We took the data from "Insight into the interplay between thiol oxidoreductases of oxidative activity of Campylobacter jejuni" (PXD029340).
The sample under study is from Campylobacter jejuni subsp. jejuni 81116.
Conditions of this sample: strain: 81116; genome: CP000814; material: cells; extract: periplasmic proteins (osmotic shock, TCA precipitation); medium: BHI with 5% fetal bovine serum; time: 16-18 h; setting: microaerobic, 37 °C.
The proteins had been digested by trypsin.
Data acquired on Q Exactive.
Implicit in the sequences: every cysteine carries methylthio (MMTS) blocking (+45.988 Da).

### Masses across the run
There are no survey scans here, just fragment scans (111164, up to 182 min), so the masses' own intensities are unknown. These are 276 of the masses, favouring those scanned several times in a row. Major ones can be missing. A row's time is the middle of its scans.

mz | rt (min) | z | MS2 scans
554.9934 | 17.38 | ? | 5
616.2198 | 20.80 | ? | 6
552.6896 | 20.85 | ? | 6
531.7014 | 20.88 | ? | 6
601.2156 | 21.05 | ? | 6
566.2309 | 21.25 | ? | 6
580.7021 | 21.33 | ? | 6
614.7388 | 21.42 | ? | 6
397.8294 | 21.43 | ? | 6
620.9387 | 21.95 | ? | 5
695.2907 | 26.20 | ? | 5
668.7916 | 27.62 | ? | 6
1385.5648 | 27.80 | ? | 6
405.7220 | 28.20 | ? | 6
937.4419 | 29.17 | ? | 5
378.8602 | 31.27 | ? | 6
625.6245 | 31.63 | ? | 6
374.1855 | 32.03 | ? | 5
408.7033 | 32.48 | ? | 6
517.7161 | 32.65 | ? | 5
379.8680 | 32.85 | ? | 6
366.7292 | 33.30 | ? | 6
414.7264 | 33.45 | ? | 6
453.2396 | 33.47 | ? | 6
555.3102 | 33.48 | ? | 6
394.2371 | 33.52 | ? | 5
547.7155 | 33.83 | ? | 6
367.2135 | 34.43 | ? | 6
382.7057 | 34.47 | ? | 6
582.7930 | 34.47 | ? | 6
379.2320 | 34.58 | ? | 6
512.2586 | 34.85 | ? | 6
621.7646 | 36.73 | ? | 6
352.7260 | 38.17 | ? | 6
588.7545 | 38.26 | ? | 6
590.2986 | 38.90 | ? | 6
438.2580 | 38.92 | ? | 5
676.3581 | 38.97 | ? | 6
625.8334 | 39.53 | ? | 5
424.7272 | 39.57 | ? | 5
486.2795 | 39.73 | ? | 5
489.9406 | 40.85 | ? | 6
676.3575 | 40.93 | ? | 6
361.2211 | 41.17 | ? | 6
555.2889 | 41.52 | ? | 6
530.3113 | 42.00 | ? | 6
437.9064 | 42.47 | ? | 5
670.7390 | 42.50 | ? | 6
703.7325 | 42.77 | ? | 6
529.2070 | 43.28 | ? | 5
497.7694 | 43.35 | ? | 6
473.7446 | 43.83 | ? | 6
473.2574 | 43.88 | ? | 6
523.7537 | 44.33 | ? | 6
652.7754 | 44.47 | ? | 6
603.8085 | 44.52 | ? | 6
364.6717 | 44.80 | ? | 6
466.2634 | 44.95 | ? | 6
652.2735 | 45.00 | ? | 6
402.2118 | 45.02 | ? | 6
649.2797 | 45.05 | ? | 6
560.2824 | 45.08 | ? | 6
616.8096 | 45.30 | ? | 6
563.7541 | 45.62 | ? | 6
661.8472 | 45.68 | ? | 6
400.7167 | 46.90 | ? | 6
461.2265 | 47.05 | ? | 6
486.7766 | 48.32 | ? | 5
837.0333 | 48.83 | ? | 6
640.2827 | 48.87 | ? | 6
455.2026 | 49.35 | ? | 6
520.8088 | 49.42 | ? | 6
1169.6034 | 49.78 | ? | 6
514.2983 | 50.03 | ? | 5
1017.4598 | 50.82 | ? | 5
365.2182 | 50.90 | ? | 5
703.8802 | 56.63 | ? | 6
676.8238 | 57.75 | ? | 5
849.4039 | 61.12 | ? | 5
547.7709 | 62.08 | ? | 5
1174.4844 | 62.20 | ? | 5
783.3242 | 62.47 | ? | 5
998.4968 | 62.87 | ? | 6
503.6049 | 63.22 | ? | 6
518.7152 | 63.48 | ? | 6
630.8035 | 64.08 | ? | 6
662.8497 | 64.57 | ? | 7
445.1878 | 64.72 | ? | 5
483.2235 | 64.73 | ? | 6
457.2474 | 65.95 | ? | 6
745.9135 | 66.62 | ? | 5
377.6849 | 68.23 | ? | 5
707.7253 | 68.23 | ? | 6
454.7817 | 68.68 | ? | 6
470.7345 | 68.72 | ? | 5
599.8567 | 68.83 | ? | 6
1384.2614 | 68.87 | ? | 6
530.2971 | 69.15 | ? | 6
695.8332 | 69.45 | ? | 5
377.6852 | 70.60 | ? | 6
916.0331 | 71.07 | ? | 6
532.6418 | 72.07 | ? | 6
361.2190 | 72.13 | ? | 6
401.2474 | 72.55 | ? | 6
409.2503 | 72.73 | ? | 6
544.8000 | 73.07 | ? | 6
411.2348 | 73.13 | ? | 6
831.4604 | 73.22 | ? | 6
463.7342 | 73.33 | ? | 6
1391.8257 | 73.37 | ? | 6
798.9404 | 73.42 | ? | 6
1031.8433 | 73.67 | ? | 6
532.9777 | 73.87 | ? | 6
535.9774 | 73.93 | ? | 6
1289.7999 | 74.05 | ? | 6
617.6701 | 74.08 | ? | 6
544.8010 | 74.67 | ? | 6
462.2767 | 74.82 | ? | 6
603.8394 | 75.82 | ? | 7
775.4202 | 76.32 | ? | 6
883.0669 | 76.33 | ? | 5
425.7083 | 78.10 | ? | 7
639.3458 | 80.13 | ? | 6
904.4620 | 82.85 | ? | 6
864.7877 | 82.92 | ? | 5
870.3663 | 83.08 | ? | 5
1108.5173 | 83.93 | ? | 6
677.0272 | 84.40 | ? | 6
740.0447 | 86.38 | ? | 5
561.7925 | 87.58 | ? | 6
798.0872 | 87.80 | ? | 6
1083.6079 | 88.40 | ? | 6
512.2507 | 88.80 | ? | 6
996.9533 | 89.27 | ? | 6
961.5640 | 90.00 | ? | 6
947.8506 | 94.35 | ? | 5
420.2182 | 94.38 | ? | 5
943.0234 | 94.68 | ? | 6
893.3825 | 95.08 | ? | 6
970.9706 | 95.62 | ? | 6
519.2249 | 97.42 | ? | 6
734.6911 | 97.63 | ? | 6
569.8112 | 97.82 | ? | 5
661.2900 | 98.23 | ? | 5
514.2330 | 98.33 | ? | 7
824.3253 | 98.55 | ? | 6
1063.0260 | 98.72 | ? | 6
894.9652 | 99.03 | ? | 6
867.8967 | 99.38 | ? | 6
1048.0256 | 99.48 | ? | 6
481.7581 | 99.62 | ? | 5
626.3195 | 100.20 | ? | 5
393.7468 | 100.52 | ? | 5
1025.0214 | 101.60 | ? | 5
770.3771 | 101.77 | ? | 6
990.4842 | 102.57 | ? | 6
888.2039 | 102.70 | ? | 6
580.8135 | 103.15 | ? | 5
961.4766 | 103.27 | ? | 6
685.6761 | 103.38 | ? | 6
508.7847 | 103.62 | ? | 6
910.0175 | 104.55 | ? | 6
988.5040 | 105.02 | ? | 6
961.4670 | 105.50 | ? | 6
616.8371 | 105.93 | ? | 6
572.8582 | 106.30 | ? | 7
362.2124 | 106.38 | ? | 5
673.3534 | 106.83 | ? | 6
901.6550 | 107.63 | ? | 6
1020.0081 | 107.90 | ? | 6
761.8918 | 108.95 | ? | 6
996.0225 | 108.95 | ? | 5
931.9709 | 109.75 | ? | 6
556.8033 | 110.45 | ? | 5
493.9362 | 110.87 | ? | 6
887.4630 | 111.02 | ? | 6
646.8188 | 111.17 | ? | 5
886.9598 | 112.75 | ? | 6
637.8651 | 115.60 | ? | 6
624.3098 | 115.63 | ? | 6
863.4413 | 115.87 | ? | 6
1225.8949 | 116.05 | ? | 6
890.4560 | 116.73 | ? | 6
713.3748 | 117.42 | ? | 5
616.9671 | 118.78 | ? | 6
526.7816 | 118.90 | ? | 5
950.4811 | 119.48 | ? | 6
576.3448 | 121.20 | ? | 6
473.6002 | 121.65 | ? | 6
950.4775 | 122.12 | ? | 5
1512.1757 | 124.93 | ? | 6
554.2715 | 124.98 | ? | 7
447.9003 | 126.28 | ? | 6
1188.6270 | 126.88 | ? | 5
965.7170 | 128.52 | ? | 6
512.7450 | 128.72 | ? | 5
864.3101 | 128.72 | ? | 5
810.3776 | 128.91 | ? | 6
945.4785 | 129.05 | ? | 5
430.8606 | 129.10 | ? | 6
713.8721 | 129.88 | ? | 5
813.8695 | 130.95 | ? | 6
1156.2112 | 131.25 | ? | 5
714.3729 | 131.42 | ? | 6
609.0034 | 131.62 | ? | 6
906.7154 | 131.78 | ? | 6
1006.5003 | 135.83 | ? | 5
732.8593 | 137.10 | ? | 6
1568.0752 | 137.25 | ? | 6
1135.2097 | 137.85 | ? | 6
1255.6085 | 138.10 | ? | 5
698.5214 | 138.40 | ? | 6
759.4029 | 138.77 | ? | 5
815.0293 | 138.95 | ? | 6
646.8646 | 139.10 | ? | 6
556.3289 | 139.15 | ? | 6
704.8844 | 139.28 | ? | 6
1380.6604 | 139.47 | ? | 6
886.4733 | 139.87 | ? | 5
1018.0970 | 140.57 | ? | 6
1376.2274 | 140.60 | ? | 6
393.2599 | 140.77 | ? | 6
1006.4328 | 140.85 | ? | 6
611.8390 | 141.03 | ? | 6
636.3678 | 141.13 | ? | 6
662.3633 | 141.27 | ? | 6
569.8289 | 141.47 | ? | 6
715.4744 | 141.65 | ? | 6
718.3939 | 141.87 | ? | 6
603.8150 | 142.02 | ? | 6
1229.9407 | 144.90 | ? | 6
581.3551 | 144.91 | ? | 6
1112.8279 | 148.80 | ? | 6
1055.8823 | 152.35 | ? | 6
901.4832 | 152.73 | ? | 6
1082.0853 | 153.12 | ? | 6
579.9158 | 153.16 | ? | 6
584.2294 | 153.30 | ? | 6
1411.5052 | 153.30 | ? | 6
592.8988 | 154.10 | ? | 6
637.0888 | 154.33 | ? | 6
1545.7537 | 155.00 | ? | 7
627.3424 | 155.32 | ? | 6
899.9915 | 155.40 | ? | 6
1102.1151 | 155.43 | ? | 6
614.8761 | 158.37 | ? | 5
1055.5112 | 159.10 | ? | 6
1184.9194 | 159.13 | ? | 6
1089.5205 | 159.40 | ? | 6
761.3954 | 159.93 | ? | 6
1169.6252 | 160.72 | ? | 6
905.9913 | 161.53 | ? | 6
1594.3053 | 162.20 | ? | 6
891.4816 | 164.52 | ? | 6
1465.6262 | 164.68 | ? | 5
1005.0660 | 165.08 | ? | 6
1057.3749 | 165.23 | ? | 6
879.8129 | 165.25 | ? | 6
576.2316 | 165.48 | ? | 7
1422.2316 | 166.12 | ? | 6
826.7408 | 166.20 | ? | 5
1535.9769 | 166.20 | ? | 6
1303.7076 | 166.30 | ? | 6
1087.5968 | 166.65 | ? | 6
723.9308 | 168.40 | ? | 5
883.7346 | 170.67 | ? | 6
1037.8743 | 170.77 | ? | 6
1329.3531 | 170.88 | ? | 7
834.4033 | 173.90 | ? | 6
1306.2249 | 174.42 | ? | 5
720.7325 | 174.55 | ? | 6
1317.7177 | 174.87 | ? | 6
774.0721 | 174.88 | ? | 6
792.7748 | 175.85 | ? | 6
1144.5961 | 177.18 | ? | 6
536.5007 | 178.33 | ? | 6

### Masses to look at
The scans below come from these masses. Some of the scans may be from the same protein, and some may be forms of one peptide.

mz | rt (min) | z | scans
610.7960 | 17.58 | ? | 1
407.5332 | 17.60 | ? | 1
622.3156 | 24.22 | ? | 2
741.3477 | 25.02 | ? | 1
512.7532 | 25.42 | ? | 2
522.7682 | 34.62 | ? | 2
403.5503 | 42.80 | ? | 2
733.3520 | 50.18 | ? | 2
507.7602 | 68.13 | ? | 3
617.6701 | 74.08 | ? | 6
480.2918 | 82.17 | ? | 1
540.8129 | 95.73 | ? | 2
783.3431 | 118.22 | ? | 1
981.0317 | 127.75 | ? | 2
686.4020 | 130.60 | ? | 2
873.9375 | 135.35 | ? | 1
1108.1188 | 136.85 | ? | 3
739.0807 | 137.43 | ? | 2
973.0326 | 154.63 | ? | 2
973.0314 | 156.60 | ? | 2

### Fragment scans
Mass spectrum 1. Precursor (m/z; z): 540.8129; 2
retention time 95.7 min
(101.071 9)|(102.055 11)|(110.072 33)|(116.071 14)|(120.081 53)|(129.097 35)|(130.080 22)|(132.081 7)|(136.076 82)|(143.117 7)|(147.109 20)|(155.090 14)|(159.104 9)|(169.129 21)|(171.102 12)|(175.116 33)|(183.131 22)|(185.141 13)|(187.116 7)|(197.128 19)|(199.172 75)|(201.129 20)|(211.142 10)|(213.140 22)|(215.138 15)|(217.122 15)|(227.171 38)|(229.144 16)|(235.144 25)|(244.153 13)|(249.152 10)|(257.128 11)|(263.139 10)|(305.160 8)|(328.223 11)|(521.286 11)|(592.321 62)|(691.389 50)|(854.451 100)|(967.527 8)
Suggested sequence: LLYVAQAFR - secure
Interpreted peaks: 101.071 immonium Q, 120.081 immonium F, 136.076 immonium Y, 175.116 y1, 227.171 b2, 235.144 internal YV-CO, 263.139 internal YV, 305.160 y2-NH3, 521.286 y4, 592.321 y5, 691.389 y6, 854.451 y7, 967.527 y8

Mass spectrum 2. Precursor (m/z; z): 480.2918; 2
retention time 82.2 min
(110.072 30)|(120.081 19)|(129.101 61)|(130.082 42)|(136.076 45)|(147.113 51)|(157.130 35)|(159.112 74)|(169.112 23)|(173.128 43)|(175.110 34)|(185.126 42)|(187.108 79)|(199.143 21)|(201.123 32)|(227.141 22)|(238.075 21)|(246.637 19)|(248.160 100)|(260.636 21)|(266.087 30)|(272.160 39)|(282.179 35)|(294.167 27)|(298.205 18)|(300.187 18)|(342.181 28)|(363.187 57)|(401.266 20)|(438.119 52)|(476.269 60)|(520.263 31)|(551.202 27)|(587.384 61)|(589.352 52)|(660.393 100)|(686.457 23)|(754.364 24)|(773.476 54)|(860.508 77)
Suggested sequence: VSLAIIDTK - secure
Interpreted peaks: 129.101 y1-H2O, 147.113 y1, 159.112 a2, 173.128 internal SL-CO, 185.126 internal LA, 187.108 b2, 201.123 internal SL, 248.160 y2, 272.160 internal SLA, 282.179 b3-H2O, 363.187 y3, 476.269 y4, 589.352 y5, 660.393 y6, 773.476 y7, 860.508 y8
Probably mixed in: RHPEYAVSVLLR, charge 3, m/z 480.61; its peaks: 294.167 b2, 520.263 b4, 587.384 y5, 686.457 y6, 754.364 b6

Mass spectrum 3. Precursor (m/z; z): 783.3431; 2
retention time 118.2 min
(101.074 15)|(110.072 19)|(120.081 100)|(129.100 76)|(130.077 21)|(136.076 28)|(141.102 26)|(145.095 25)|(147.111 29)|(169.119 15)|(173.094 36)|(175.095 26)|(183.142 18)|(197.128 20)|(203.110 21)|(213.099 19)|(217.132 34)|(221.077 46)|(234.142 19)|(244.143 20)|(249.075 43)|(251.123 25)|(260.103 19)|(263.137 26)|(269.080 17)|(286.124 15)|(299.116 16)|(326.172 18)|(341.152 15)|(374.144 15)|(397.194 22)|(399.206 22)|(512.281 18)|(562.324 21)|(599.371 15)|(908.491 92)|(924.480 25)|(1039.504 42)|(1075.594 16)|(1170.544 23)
Suggested sequence: VCFMDSFQGSSLAK - probable
Interpreted peaks: 120.081 immonium F, 147.111 y1, 221.077 a2, 249.075 b2, 562.324 y6, 924.480 y9, 1039.504 y10, 1170.544 y11

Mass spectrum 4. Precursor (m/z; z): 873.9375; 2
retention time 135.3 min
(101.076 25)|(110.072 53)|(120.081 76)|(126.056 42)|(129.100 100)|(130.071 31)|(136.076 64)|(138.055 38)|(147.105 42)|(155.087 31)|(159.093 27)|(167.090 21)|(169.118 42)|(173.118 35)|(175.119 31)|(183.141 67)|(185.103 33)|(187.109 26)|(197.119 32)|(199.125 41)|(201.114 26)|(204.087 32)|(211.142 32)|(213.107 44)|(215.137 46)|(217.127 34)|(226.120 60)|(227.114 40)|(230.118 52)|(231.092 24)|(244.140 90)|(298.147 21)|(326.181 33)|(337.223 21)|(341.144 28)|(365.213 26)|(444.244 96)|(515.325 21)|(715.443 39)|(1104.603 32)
Suggested sequence: VNNEWGEIFTLPEAK - uncertain
Interpreted peaks: 120.081 immonium F, 159.093 immonium W, 444.244 y4, 1104.603 y10

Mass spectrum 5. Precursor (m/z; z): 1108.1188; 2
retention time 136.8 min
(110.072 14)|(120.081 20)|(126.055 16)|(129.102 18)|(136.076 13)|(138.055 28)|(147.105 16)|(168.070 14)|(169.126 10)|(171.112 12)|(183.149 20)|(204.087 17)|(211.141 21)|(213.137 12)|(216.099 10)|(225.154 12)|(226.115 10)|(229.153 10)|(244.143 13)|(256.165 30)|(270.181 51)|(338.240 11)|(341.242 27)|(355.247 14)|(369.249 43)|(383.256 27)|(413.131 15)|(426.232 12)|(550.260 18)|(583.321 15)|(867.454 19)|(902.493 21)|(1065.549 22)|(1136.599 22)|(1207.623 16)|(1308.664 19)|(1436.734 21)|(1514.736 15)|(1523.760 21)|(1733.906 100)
Suggested sequence: IGVVLPLSGATAAYGQSALEGIK - favoured; LGVVLPLSGATAAYGQSALEGIK - outside chance
The sequence fits with Ile and with Leu.
Interpreted peaks (best match): 129.102 y1-H2O, 136.076 immonium Y, 171.112 b2, 183.149 internal LP-CO, 211.141 internal LP, 216.099 internal QS, 256.165 internal GVV, 270.181 b3, 369.249 b4, 426.232 internal PLSGA, 867.454 y18++, 902.493 y9, 1065.549 y10, 1136.599 y11, 1207.623 y12, 1308.664 y13, 1436.734 y15, 1523.760 y16, 1733.906 y18

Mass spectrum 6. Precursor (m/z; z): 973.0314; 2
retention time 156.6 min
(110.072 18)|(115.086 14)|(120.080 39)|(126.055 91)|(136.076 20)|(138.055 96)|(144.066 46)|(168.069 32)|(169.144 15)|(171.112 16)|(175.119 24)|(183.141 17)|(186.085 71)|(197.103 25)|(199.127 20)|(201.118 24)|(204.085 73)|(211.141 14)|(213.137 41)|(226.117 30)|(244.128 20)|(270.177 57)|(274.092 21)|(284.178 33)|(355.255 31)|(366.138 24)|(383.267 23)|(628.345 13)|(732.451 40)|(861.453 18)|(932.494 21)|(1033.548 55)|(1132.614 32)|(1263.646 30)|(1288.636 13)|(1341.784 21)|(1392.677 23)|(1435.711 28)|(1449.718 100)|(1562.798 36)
Suggested sequence: VIGLIGEMVTANTLQVMR - favoured; VLGLIGEMVTANTLQVMR - outside chance
The sequence fits with Ile and with Leu.
Interpreted peaks (best match): 175.119 y1, 270.177 b3, 383.267 b4, 861.453 y7, 932.494 y8, 1033.548 y9, 1132.614 y10, 1263.646 y11, 1392.677 y12, 1449.718 y13, 1562.798 y14

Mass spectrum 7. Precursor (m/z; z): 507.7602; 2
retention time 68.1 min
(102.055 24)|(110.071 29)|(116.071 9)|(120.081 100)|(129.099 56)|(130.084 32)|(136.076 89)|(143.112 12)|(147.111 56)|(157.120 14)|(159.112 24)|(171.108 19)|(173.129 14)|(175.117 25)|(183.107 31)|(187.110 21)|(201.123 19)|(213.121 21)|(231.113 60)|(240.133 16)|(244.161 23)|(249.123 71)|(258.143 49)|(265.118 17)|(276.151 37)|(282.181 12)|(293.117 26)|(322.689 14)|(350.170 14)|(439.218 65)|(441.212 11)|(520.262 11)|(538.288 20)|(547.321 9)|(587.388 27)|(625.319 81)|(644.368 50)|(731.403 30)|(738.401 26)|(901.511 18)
Suggested sequence: EFISVYEK - probable
Interpreted peaks: 102.055 a1, 120.081 immonium F, 130.084 y1-NH3, 136.076 immonium Y, 147.111 y1, 173.129 internal IS-CO, 201.123 internal IS, 249.123 a2, 258.143 y2-H2O, 276.151 y2, 350.170 internal SVY, 439.218 y3, 538.288 y4, 625.319 y5, 738.401 y6

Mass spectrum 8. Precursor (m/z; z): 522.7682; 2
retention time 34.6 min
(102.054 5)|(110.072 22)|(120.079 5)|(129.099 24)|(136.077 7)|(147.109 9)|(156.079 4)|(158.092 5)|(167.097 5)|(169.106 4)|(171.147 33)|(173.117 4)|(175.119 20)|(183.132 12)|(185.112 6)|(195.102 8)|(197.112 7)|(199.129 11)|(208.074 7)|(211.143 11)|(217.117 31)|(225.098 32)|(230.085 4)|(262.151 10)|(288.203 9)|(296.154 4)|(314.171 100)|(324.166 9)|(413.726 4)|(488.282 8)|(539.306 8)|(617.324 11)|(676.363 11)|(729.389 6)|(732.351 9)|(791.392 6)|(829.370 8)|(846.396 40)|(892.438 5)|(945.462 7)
Suggested sequence: VVNDEAELR - secure
Interpreted peaks: 102.054 immonium E, 158.092 y1-NH3, 171.147 a2, 175.119 y1, 288.203 y2, 314.171 internal AEL, 488.282 y4, 617.324 y5, 732.351 y6, 829.370 y7-NH3, 846.396 y7, 945.462 y8

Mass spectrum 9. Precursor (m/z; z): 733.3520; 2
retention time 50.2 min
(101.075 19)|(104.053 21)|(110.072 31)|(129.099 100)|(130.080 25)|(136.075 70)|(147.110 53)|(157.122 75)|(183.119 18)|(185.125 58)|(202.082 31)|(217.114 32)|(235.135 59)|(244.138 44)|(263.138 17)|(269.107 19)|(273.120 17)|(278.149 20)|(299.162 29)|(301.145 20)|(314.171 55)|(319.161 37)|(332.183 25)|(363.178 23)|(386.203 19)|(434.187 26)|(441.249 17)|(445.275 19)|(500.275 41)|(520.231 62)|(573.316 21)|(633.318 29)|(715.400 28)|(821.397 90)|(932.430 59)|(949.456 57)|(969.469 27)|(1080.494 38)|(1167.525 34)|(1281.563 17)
Suggested sequence: LANSMQSTLSNGDK - secure
Interpreted peaks: 104.053 immonium M, 273.120 internal ANS, 319.161 y3, 386.203 b4, 520.231 y5, 633.318 y6, 821.397 y8, 932.430 y9-NH3, 949.456 y9, 1080.494 y10, 1167.525 y11, 1281.563 y12

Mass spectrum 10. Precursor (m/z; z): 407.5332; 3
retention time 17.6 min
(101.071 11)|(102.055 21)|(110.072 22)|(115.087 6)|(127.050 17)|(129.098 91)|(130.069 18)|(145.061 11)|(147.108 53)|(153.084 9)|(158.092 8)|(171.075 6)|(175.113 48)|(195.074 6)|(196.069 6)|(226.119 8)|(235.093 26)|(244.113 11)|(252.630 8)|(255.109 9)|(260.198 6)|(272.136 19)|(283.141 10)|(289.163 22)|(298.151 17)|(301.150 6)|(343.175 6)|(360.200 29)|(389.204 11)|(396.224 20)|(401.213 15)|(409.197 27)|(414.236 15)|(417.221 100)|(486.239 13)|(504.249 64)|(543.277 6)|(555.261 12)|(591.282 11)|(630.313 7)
Suggested sequence: GDKLESSSGANR - secure
Interpreted peaks: 102.055 immonium E, 145.061 a2, 158.092 y1-NH3, 244.113 y5-NH3++, 252.630 y5++, 272.136 y2-NH3, 283.141 b3-H2O, 289.163 y2, 301.150 b3, 343.175 y3-NH3, 360.200 y3, 396.224 b4-H2O, 414.236 b4, 417.221 y4, 486.239 y5-H2O, 504.249 y5, 543.277 b5, 591.282 y6, 630.313 b6

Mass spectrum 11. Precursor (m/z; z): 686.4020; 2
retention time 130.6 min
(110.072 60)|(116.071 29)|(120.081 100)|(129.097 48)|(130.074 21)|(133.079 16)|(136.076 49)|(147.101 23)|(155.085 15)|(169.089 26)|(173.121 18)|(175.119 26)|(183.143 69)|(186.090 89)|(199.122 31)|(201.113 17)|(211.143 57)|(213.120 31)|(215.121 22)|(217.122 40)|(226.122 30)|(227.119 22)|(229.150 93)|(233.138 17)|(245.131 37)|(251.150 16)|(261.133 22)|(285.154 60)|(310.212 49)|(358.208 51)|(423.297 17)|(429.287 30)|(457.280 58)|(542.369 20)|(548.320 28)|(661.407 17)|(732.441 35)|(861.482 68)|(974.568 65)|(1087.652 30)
Suggested sequence: ANVLIEALPYIR - secure
Interpreted peaks: 136.076 immonium Y, 175.119 y1, 186.090 b2, 285.154 b3, 358.208 y6-NH3++, 548.320 y4, 661.407 y5, 732.441 y6, 861.482 y7, 974.568 y8, 1087.652 y9

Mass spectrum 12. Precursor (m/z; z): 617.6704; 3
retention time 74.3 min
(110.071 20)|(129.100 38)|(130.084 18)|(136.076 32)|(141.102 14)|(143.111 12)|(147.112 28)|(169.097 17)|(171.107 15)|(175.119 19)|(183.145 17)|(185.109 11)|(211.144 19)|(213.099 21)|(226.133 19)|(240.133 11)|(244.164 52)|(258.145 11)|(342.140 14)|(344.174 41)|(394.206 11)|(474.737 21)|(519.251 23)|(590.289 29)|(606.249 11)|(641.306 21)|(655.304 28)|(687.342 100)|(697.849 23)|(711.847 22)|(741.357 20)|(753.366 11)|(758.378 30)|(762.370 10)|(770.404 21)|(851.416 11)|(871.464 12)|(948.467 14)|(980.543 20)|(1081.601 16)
Suggested sequence: VAEDNKIPLIAPAATGDR - probable
Interpreted peaks: 175.119 y1, 240.133 internal APA, 344.174 y7++, 519.251 y5, 590.289 y6, 687.342 y7, 741.357 y8-NH3, 758.378 y8, 770.404 b7, 871.464 y9, 980.543 b9, 1081.601 y11

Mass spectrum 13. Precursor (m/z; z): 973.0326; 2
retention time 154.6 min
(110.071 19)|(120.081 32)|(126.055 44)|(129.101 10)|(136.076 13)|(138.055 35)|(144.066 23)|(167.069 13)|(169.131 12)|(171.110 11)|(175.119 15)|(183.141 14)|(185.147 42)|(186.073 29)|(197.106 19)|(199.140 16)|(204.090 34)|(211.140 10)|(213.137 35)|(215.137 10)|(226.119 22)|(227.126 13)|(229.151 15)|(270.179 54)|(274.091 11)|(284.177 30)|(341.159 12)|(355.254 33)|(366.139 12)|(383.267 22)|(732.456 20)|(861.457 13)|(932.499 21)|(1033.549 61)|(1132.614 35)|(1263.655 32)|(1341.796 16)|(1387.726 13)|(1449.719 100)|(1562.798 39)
Suggested sequence: VIGLIGEMVTANTLQVMR - favoured; VLGLIGEMVTANTLQVMR - outside chance
The sequence fits with Ile and with Leu.
Interpreted peaks (best match): 175.119 y1, 270.179 b3, 383.267 b4, 861.457 y7, 932.499 y8, 1033.549 y9, 1132.614 y10, 1263.655 y11, 1449.719 y13, 1562.798 y14

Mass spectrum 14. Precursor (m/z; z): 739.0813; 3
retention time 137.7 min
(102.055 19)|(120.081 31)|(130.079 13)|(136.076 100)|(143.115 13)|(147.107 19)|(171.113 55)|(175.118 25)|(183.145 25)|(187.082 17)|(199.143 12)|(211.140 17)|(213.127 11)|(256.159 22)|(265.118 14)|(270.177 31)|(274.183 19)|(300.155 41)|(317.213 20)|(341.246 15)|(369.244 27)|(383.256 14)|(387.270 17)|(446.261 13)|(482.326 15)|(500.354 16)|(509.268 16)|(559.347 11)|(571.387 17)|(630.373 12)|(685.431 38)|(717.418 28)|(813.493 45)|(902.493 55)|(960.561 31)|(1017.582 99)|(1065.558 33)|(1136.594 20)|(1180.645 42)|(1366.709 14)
Suggested sequence: IGVVLPLSGATAAYGQSALEGIK - favoured; LGVVLPLSGATAAYGQSALEGIK - outside chance
The sequence fits with Ile and with Leu.
Interpreted peaks (best match): 102.055 immonium E, 136.076 immonium Y, 171.113 b2, 270.177 b3, 300.155 internal LEG, 317.213 y3, 369.244 b4, 446.261 y4, 482.326 b5, 559.347 y5, 630.373 y6, 717.418 y7, 902.493 y9, 1065.558 y10, 1136.594 y11

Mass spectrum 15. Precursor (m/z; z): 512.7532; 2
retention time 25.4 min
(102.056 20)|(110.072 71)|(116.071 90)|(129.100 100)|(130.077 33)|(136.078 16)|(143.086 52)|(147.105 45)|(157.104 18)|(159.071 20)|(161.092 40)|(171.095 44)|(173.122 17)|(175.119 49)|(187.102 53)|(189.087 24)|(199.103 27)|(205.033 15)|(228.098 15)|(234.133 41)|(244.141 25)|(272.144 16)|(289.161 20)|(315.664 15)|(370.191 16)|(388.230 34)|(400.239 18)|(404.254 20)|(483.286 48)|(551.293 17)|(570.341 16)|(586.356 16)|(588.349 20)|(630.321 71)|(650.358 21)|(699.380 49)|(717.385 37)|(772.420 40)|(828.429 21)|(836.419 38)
Suggested sequence: STGEVM[Oxidation]GISK - favoured
Interpreted peaks: 102.056 immonium E, 161.092 a2, 189.087 b2, 228.098 b3-H2O, 404.254 y4, 551.293 y5, 586.356 y6-CH4SO, 650.358 y6, 772.420 y8-CH4SO, 836.419 y8

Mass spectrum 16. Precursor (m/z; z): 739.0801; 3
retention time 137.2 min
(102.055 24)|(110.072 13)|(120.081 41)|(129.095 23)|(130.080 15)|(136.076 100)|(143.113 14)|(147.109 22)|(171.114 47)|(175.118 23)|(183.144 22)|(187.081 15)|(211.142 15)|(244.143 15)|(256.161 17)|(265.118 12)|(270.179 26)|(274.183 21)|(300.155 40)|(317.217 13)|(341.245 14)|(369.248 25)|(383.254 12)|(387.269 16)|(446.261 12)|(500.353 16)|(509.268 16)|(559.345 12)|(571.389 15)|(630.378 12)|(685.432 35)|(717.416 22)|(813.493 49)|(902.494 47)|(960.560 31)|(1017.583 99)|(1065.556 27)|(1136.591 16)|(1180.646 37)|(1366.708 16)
Suggested sequence: IGVVLPLSGATAAYGQSALEGIK - favoured; LGVVLPLSGATAAYGQSALEGIK - outside chance
The sequence fits with Ile and with Leu.
Interpreted peaks (best match): 102.055 immonium E, 136.076 immonium Y, 171.114 b2, 270.179 b3, 300.155 internal LEG, 317.217 y3, 369.248 b4, 446.261 y4, 559.345 y5, 630.378 y6, 717.416 y7, 902.494 y9, 1065.556 y10, 1136.591 y11

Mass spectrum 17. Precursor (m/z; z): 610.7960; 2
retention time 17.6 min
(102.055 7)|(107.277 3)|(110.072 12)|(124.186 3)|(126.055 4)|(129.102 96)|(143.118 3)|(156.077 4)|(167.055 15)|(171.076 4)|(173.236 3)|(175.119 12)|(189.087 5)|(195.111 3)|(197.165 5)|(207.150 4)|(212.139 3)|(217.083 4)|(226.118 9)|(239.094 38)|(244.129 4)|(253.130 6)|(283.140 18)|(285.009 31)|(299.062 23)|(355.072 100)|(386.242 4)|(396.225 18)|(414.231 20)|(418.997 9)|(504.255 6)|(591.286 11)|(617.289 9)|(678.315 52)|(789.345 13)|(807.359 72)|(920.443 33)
Same neutral mass as scan 10, in a different charge state and at about the same time. Recurring here: that scan's b4, y5 and y6.
Suggested sequence: GDKLESSSGANR - secure
Interpreted peaks: 102.055 immonium E, 175.119 y1, 283.140 b3-H2O, 386.242 a4, 396.225 b4-H2O, 414.231 b4, 504.255 y5, 591.286 y6, 678.315 y7, 789.345 y8-H2O, 807.359 y8, 920.443 y9

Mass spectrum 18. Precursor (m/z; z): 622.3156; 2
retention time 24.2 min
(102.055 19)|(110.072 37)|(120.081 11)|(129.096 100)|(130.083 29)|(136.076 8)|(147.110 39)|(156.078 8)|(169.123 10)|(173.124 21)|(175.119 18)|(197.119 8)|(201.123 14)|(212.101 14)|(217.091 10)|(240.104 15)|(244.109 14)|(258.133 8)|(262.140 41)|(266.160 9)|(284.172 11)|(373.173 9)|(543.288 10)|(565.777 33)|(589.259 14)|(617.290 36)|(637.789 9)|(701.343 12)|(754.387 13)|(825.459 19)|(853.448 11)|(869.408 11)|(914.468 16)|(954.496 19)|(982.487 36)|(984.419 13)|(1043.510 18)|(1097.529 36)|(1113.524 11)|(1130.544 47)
Suggested sequence: ISEGRPNVEDK - secure
Interpreted peaks: 102.055 immonium E, 147.110 y1, 201.123 b2, 212.101 internal PN, 262.140 y2, 373.173 y3-H2O, 543.288 b5, 565.777 y10++, 701.343 y6, 754.387 b7, 825.459 a8, 853.448 b8, 914.468 y8, 954.496 a9, 982.487 b9, 1043.510 y9, 1097.529 b10, 1113.524 y10-NH3, 1130.544 y10

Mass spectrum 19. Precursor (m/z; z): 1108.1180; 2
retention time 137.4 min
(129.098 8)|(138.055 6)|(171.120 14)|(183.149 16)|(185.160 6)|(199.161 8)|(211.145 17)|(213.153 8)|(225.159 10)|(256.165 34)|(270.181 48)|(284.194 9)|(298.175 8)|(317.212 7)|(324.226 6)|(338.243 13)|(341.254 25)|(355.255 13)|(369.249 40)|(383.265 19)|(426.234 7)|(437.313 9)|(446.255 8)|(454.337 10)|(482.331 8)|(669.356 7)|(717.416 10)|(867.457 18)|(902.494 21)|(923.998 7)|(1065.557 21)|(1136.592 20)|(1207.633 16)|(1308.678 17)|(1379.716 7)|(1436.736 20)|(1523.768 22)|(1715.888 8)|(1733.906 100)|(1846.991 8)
Suggested sequence: IGVVLPLSGATAAYGQSALEGIK - favoured; LGVVLPLSGATAAYGQSALEGIK - outside chance
The sequence fits with Ile and with Leu.
Interpreted peaks (best match): 183.149 internal LP-CO, 211.145 internal LP, 256.165 internal GVV, 270.181 b3, 298.175 internal PLS, 324.226 internal LPL, 341.254 a4, 369.249 b4, 426.234 internal PLSGA, 454.337 a5, 482.331 b5, 717.416 y7, 867.457 y18++, 902.494 y9, 923.998 y19++, 1065.557 y10, 1136.592 y11, 1207.633 y12, 1308.678 y13, 1379.716 y14, 1436.736 y15, 1523.768 y16, 1715.888 y18-H2O, 1733.906 y18, 1846.991 y19

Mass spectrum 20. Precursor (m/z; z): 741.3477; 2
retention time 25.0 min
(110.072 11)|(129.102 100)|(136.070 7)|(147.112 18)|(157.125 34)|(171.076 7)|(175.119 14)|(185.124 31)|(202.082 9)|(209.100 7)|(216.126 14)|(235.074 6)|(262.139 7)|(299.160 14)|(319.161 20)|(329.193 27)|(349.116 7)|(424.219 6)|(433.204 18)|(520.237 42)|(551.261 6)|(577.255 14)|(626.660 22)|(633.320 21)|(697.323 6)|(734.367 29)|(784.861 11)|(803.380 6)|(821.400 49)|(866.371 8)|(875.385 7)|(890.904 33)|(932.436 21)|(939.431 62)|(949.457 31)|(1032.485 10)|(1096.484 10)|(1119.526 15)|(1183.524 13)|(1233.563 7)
Relative to scan 9, the neutral mass is about 15.99 Da heavier. The peaks in common include scan 9's y3, y5, y6, y8 and y9. Moved by the same mass: scan 9's y10 to 1096.484, y11 to 1183.524.
Suggested sequence: LANSM[Oxidation]QSTLSNGDK - secure
Interpreted peaks: 129.102 y1-H2O, 147.112 y1, 262.139 y2, 319.161 y3, 349.116 internal NSM[Oxidation], 433.204 y4, 520.237 y5, 633.320 y6, 734.367 y7, 821.400 y8, 932.436 y9-NH3, 949.457 y9, 1096.484 y10, 1119.526 y11-CH4SO, 1183.524 y11, 1233.563 y12-CH4SO

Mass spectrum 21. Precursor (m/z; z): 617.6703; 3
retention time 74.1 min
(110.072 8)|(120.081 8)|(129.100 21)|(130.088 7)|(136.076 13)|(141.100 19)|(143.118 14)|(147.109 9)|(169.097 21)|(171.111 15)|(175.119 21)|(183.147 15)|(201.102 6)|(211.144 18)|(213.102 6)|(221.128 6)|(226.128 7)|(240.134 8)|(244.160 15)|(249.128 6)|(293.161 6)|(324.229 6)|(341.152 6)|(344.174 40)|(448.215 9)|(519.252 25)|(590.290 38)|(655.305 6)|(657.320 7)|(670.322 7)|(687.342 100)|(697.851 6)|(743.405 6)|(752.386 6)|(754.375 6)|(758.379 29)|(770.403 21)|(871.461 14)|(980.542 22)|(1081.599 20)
The same precursor as scan 12 and at about the same time. Recurring here: that scan's y1, y5, y6, y7, y7++, y8, y9 and y11.
Suggested sequence: VAEDNKIPLIAPAATGDR - secure
Interpreted peaks: 143.118 a2, 169.097 internal AP, 171.111 b2, 175.119 y1, 211.144 internal IP, 240.134 internal APA, 324.229 internal IPL, 344.174 y7++, 448.215 y4, 519.252 y5, 590.290 y6, 657.320 b6, 670.322 y7-NH3, 687.342 y7, 752.386 b7-H2O, 758.379 y8, 770.403 b7, 871.461 y9, 980.542 b9, 1081.599 y11

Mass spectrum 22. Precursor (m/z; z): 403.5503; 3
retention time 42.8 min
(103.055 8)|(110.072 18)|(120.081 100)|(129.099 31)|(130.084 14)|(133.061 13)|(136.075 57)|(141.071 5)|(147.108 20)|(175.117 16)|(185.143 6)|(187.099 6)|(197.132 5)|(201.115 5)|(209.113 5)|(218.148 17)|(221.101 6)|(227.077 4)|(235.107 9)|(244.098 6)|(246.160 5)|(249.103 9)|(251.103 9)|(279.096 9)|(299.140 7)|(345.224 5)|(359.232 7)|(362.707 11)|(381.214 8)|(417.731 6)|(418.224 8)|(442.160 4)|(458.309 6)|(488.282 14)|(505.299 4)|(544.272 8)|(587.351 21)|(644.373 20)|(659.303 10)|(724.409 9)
Suggested sequence: DQIQHVEIAR - secure
Interpreted peaks: 110.072 immonium H, 175.117 y1, 244.098 b2, 246.160 y2, 362.707 y6++, 417.731 y7-H2O++, 418.224 y7-NH3++, 488.282 y4, 587.351 y5, 724.409 y6

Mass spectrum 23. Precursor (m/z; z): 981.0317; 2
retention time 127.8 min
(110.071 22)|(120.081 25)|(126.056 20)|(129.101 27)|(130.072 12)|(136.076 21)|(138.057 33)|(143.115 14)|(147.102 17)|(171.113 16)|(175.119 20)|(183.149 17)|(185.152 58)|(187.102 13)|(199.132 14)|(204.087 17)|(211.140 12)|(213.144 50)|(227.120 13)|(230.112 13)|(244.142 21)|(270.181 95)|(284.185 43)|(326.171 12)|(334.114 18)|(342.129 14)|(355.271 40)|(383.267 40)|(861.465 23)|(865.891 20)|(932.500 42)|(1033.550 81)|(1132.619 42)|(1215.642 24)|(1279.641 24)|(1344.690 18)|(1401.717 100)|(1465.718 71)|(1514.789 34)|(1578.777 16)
Suggested sequence: VIGLIGEM[Oxidation]VTANTLQVMR - favoured; VLGLIGEM[Oxidation]VTANTLQVMR - outside chance
The sequence fits with Ile and with Leu.
Interpreted peaks (best match): 175.119 y1, 270.181 b3, 355.271 a4, 383.267 b4, 861.465 y7, 932.500 y8, 1033.550 y9, 1132.619 y10, 1279.641 y11, 1344.690 y12-CH4SO, 1401.717 y13-CH4SO, 1465.718 y13

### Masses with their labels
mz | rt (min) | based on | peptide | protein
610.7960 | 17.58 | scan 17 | GDKLESSSGANR | ABC transporter substrate-binding protein (A0A6F9L8N6)
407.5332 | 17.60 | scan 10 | GDKLESSSGANR | ABC transporter substrate-binding protein (A0A6F9L8N6)
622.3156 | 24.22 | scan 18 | ISEGRPNVEDK | carB
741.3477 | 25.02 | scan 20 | LANSM[Oxidation]QSTLSNGDK | ABC transporter substrate-binding protein (A0A6F9L8N6)
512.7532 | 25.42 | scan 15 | STGEVM[Oxidation]GISK (uncertain) | carB, if the peptide is right
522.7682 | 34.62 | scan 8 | VVNDEAELR | carB
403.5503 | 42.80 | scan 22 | DQIQHVEIAR | trpS
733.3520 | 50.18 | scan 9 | LANSMQSTLSNGDK | ABC transporter substrate-binding protein (A0A6F9L8N6)
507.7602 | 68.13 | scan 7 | EFISVYEK | ABC transporter substrate-binding protein (A0A6F9L8N6)
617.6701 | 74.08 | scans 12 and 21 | VAEDNKIPLIAPAATGDR | ABC transporter substrate-binding protein (A0A6F9L8N6)
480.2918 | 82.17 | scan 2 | VSLAIIDTK | ABC transporter substrate-binding protein (A0A6F9L8N6)
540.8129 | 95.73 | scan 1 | LLYVAQAFR | carB
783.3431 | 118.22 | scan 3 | VCFMDSFQGSSLAK | ABC transporter substrate-binding protein (A0A6F9L8N6)
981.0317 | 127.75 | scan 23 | VIGLIGEM[Oxidation]VTANTLQVMR (I or L uncertain) | ABC transporter substrate-binding protein (A0A6F9L8N6)
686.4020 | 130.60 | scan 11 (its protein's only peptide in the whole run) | ANVLIEALPYIR | argB (rests on one peptide)
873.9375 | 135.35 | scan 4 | VNNEWGEIFTLPEAK (uncertain) | trpS, if the peptide is right
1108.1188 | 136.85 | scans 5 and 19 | IGVVLPLSGATAAYGQSALEGIK (I or L uncertain) | ABC transporter substrate-binding protein (A0A6F9L8N6)
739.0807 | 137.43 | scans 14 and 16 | IGVVLPLSGATAAYGQSALEGIK (I or L uncertain) | ABC transporter substrate-binding protein (A0A6F9L8N6)
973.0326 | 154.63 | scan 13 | VIGLIGEMVTANTLQVMR (I or L uncertain) | ABC transporter substrate-binding protein (A0A6F9L8N6)
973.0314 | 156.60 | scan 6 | VIGLIGEMVTANTLQVMR (I or L uncertain) | ABC transporter substrate-binding protein (A0A6F9L8N6)

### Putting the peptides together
- Scans 1, 8 and 18: 3 peptides of Carbamoyl phosphate synthase large chain (carB, Q9PIL7). These scans cover residues 428-436, 728-736 and 1009-1019 of its 1089 residues. Scan 15 may belong here too.
- Scans 2, 3, 5, 6, 7, 9, 10, 12, 13, 14, 16, 17, 19, 20, 21 and 23: 8 peptides of ABC transporter substrate-binding protein (FVY41_00620, A0A6F9L8N6). These scans cover residues 24-81, 88-123, 134-147 and 280-287 of its 371 residues.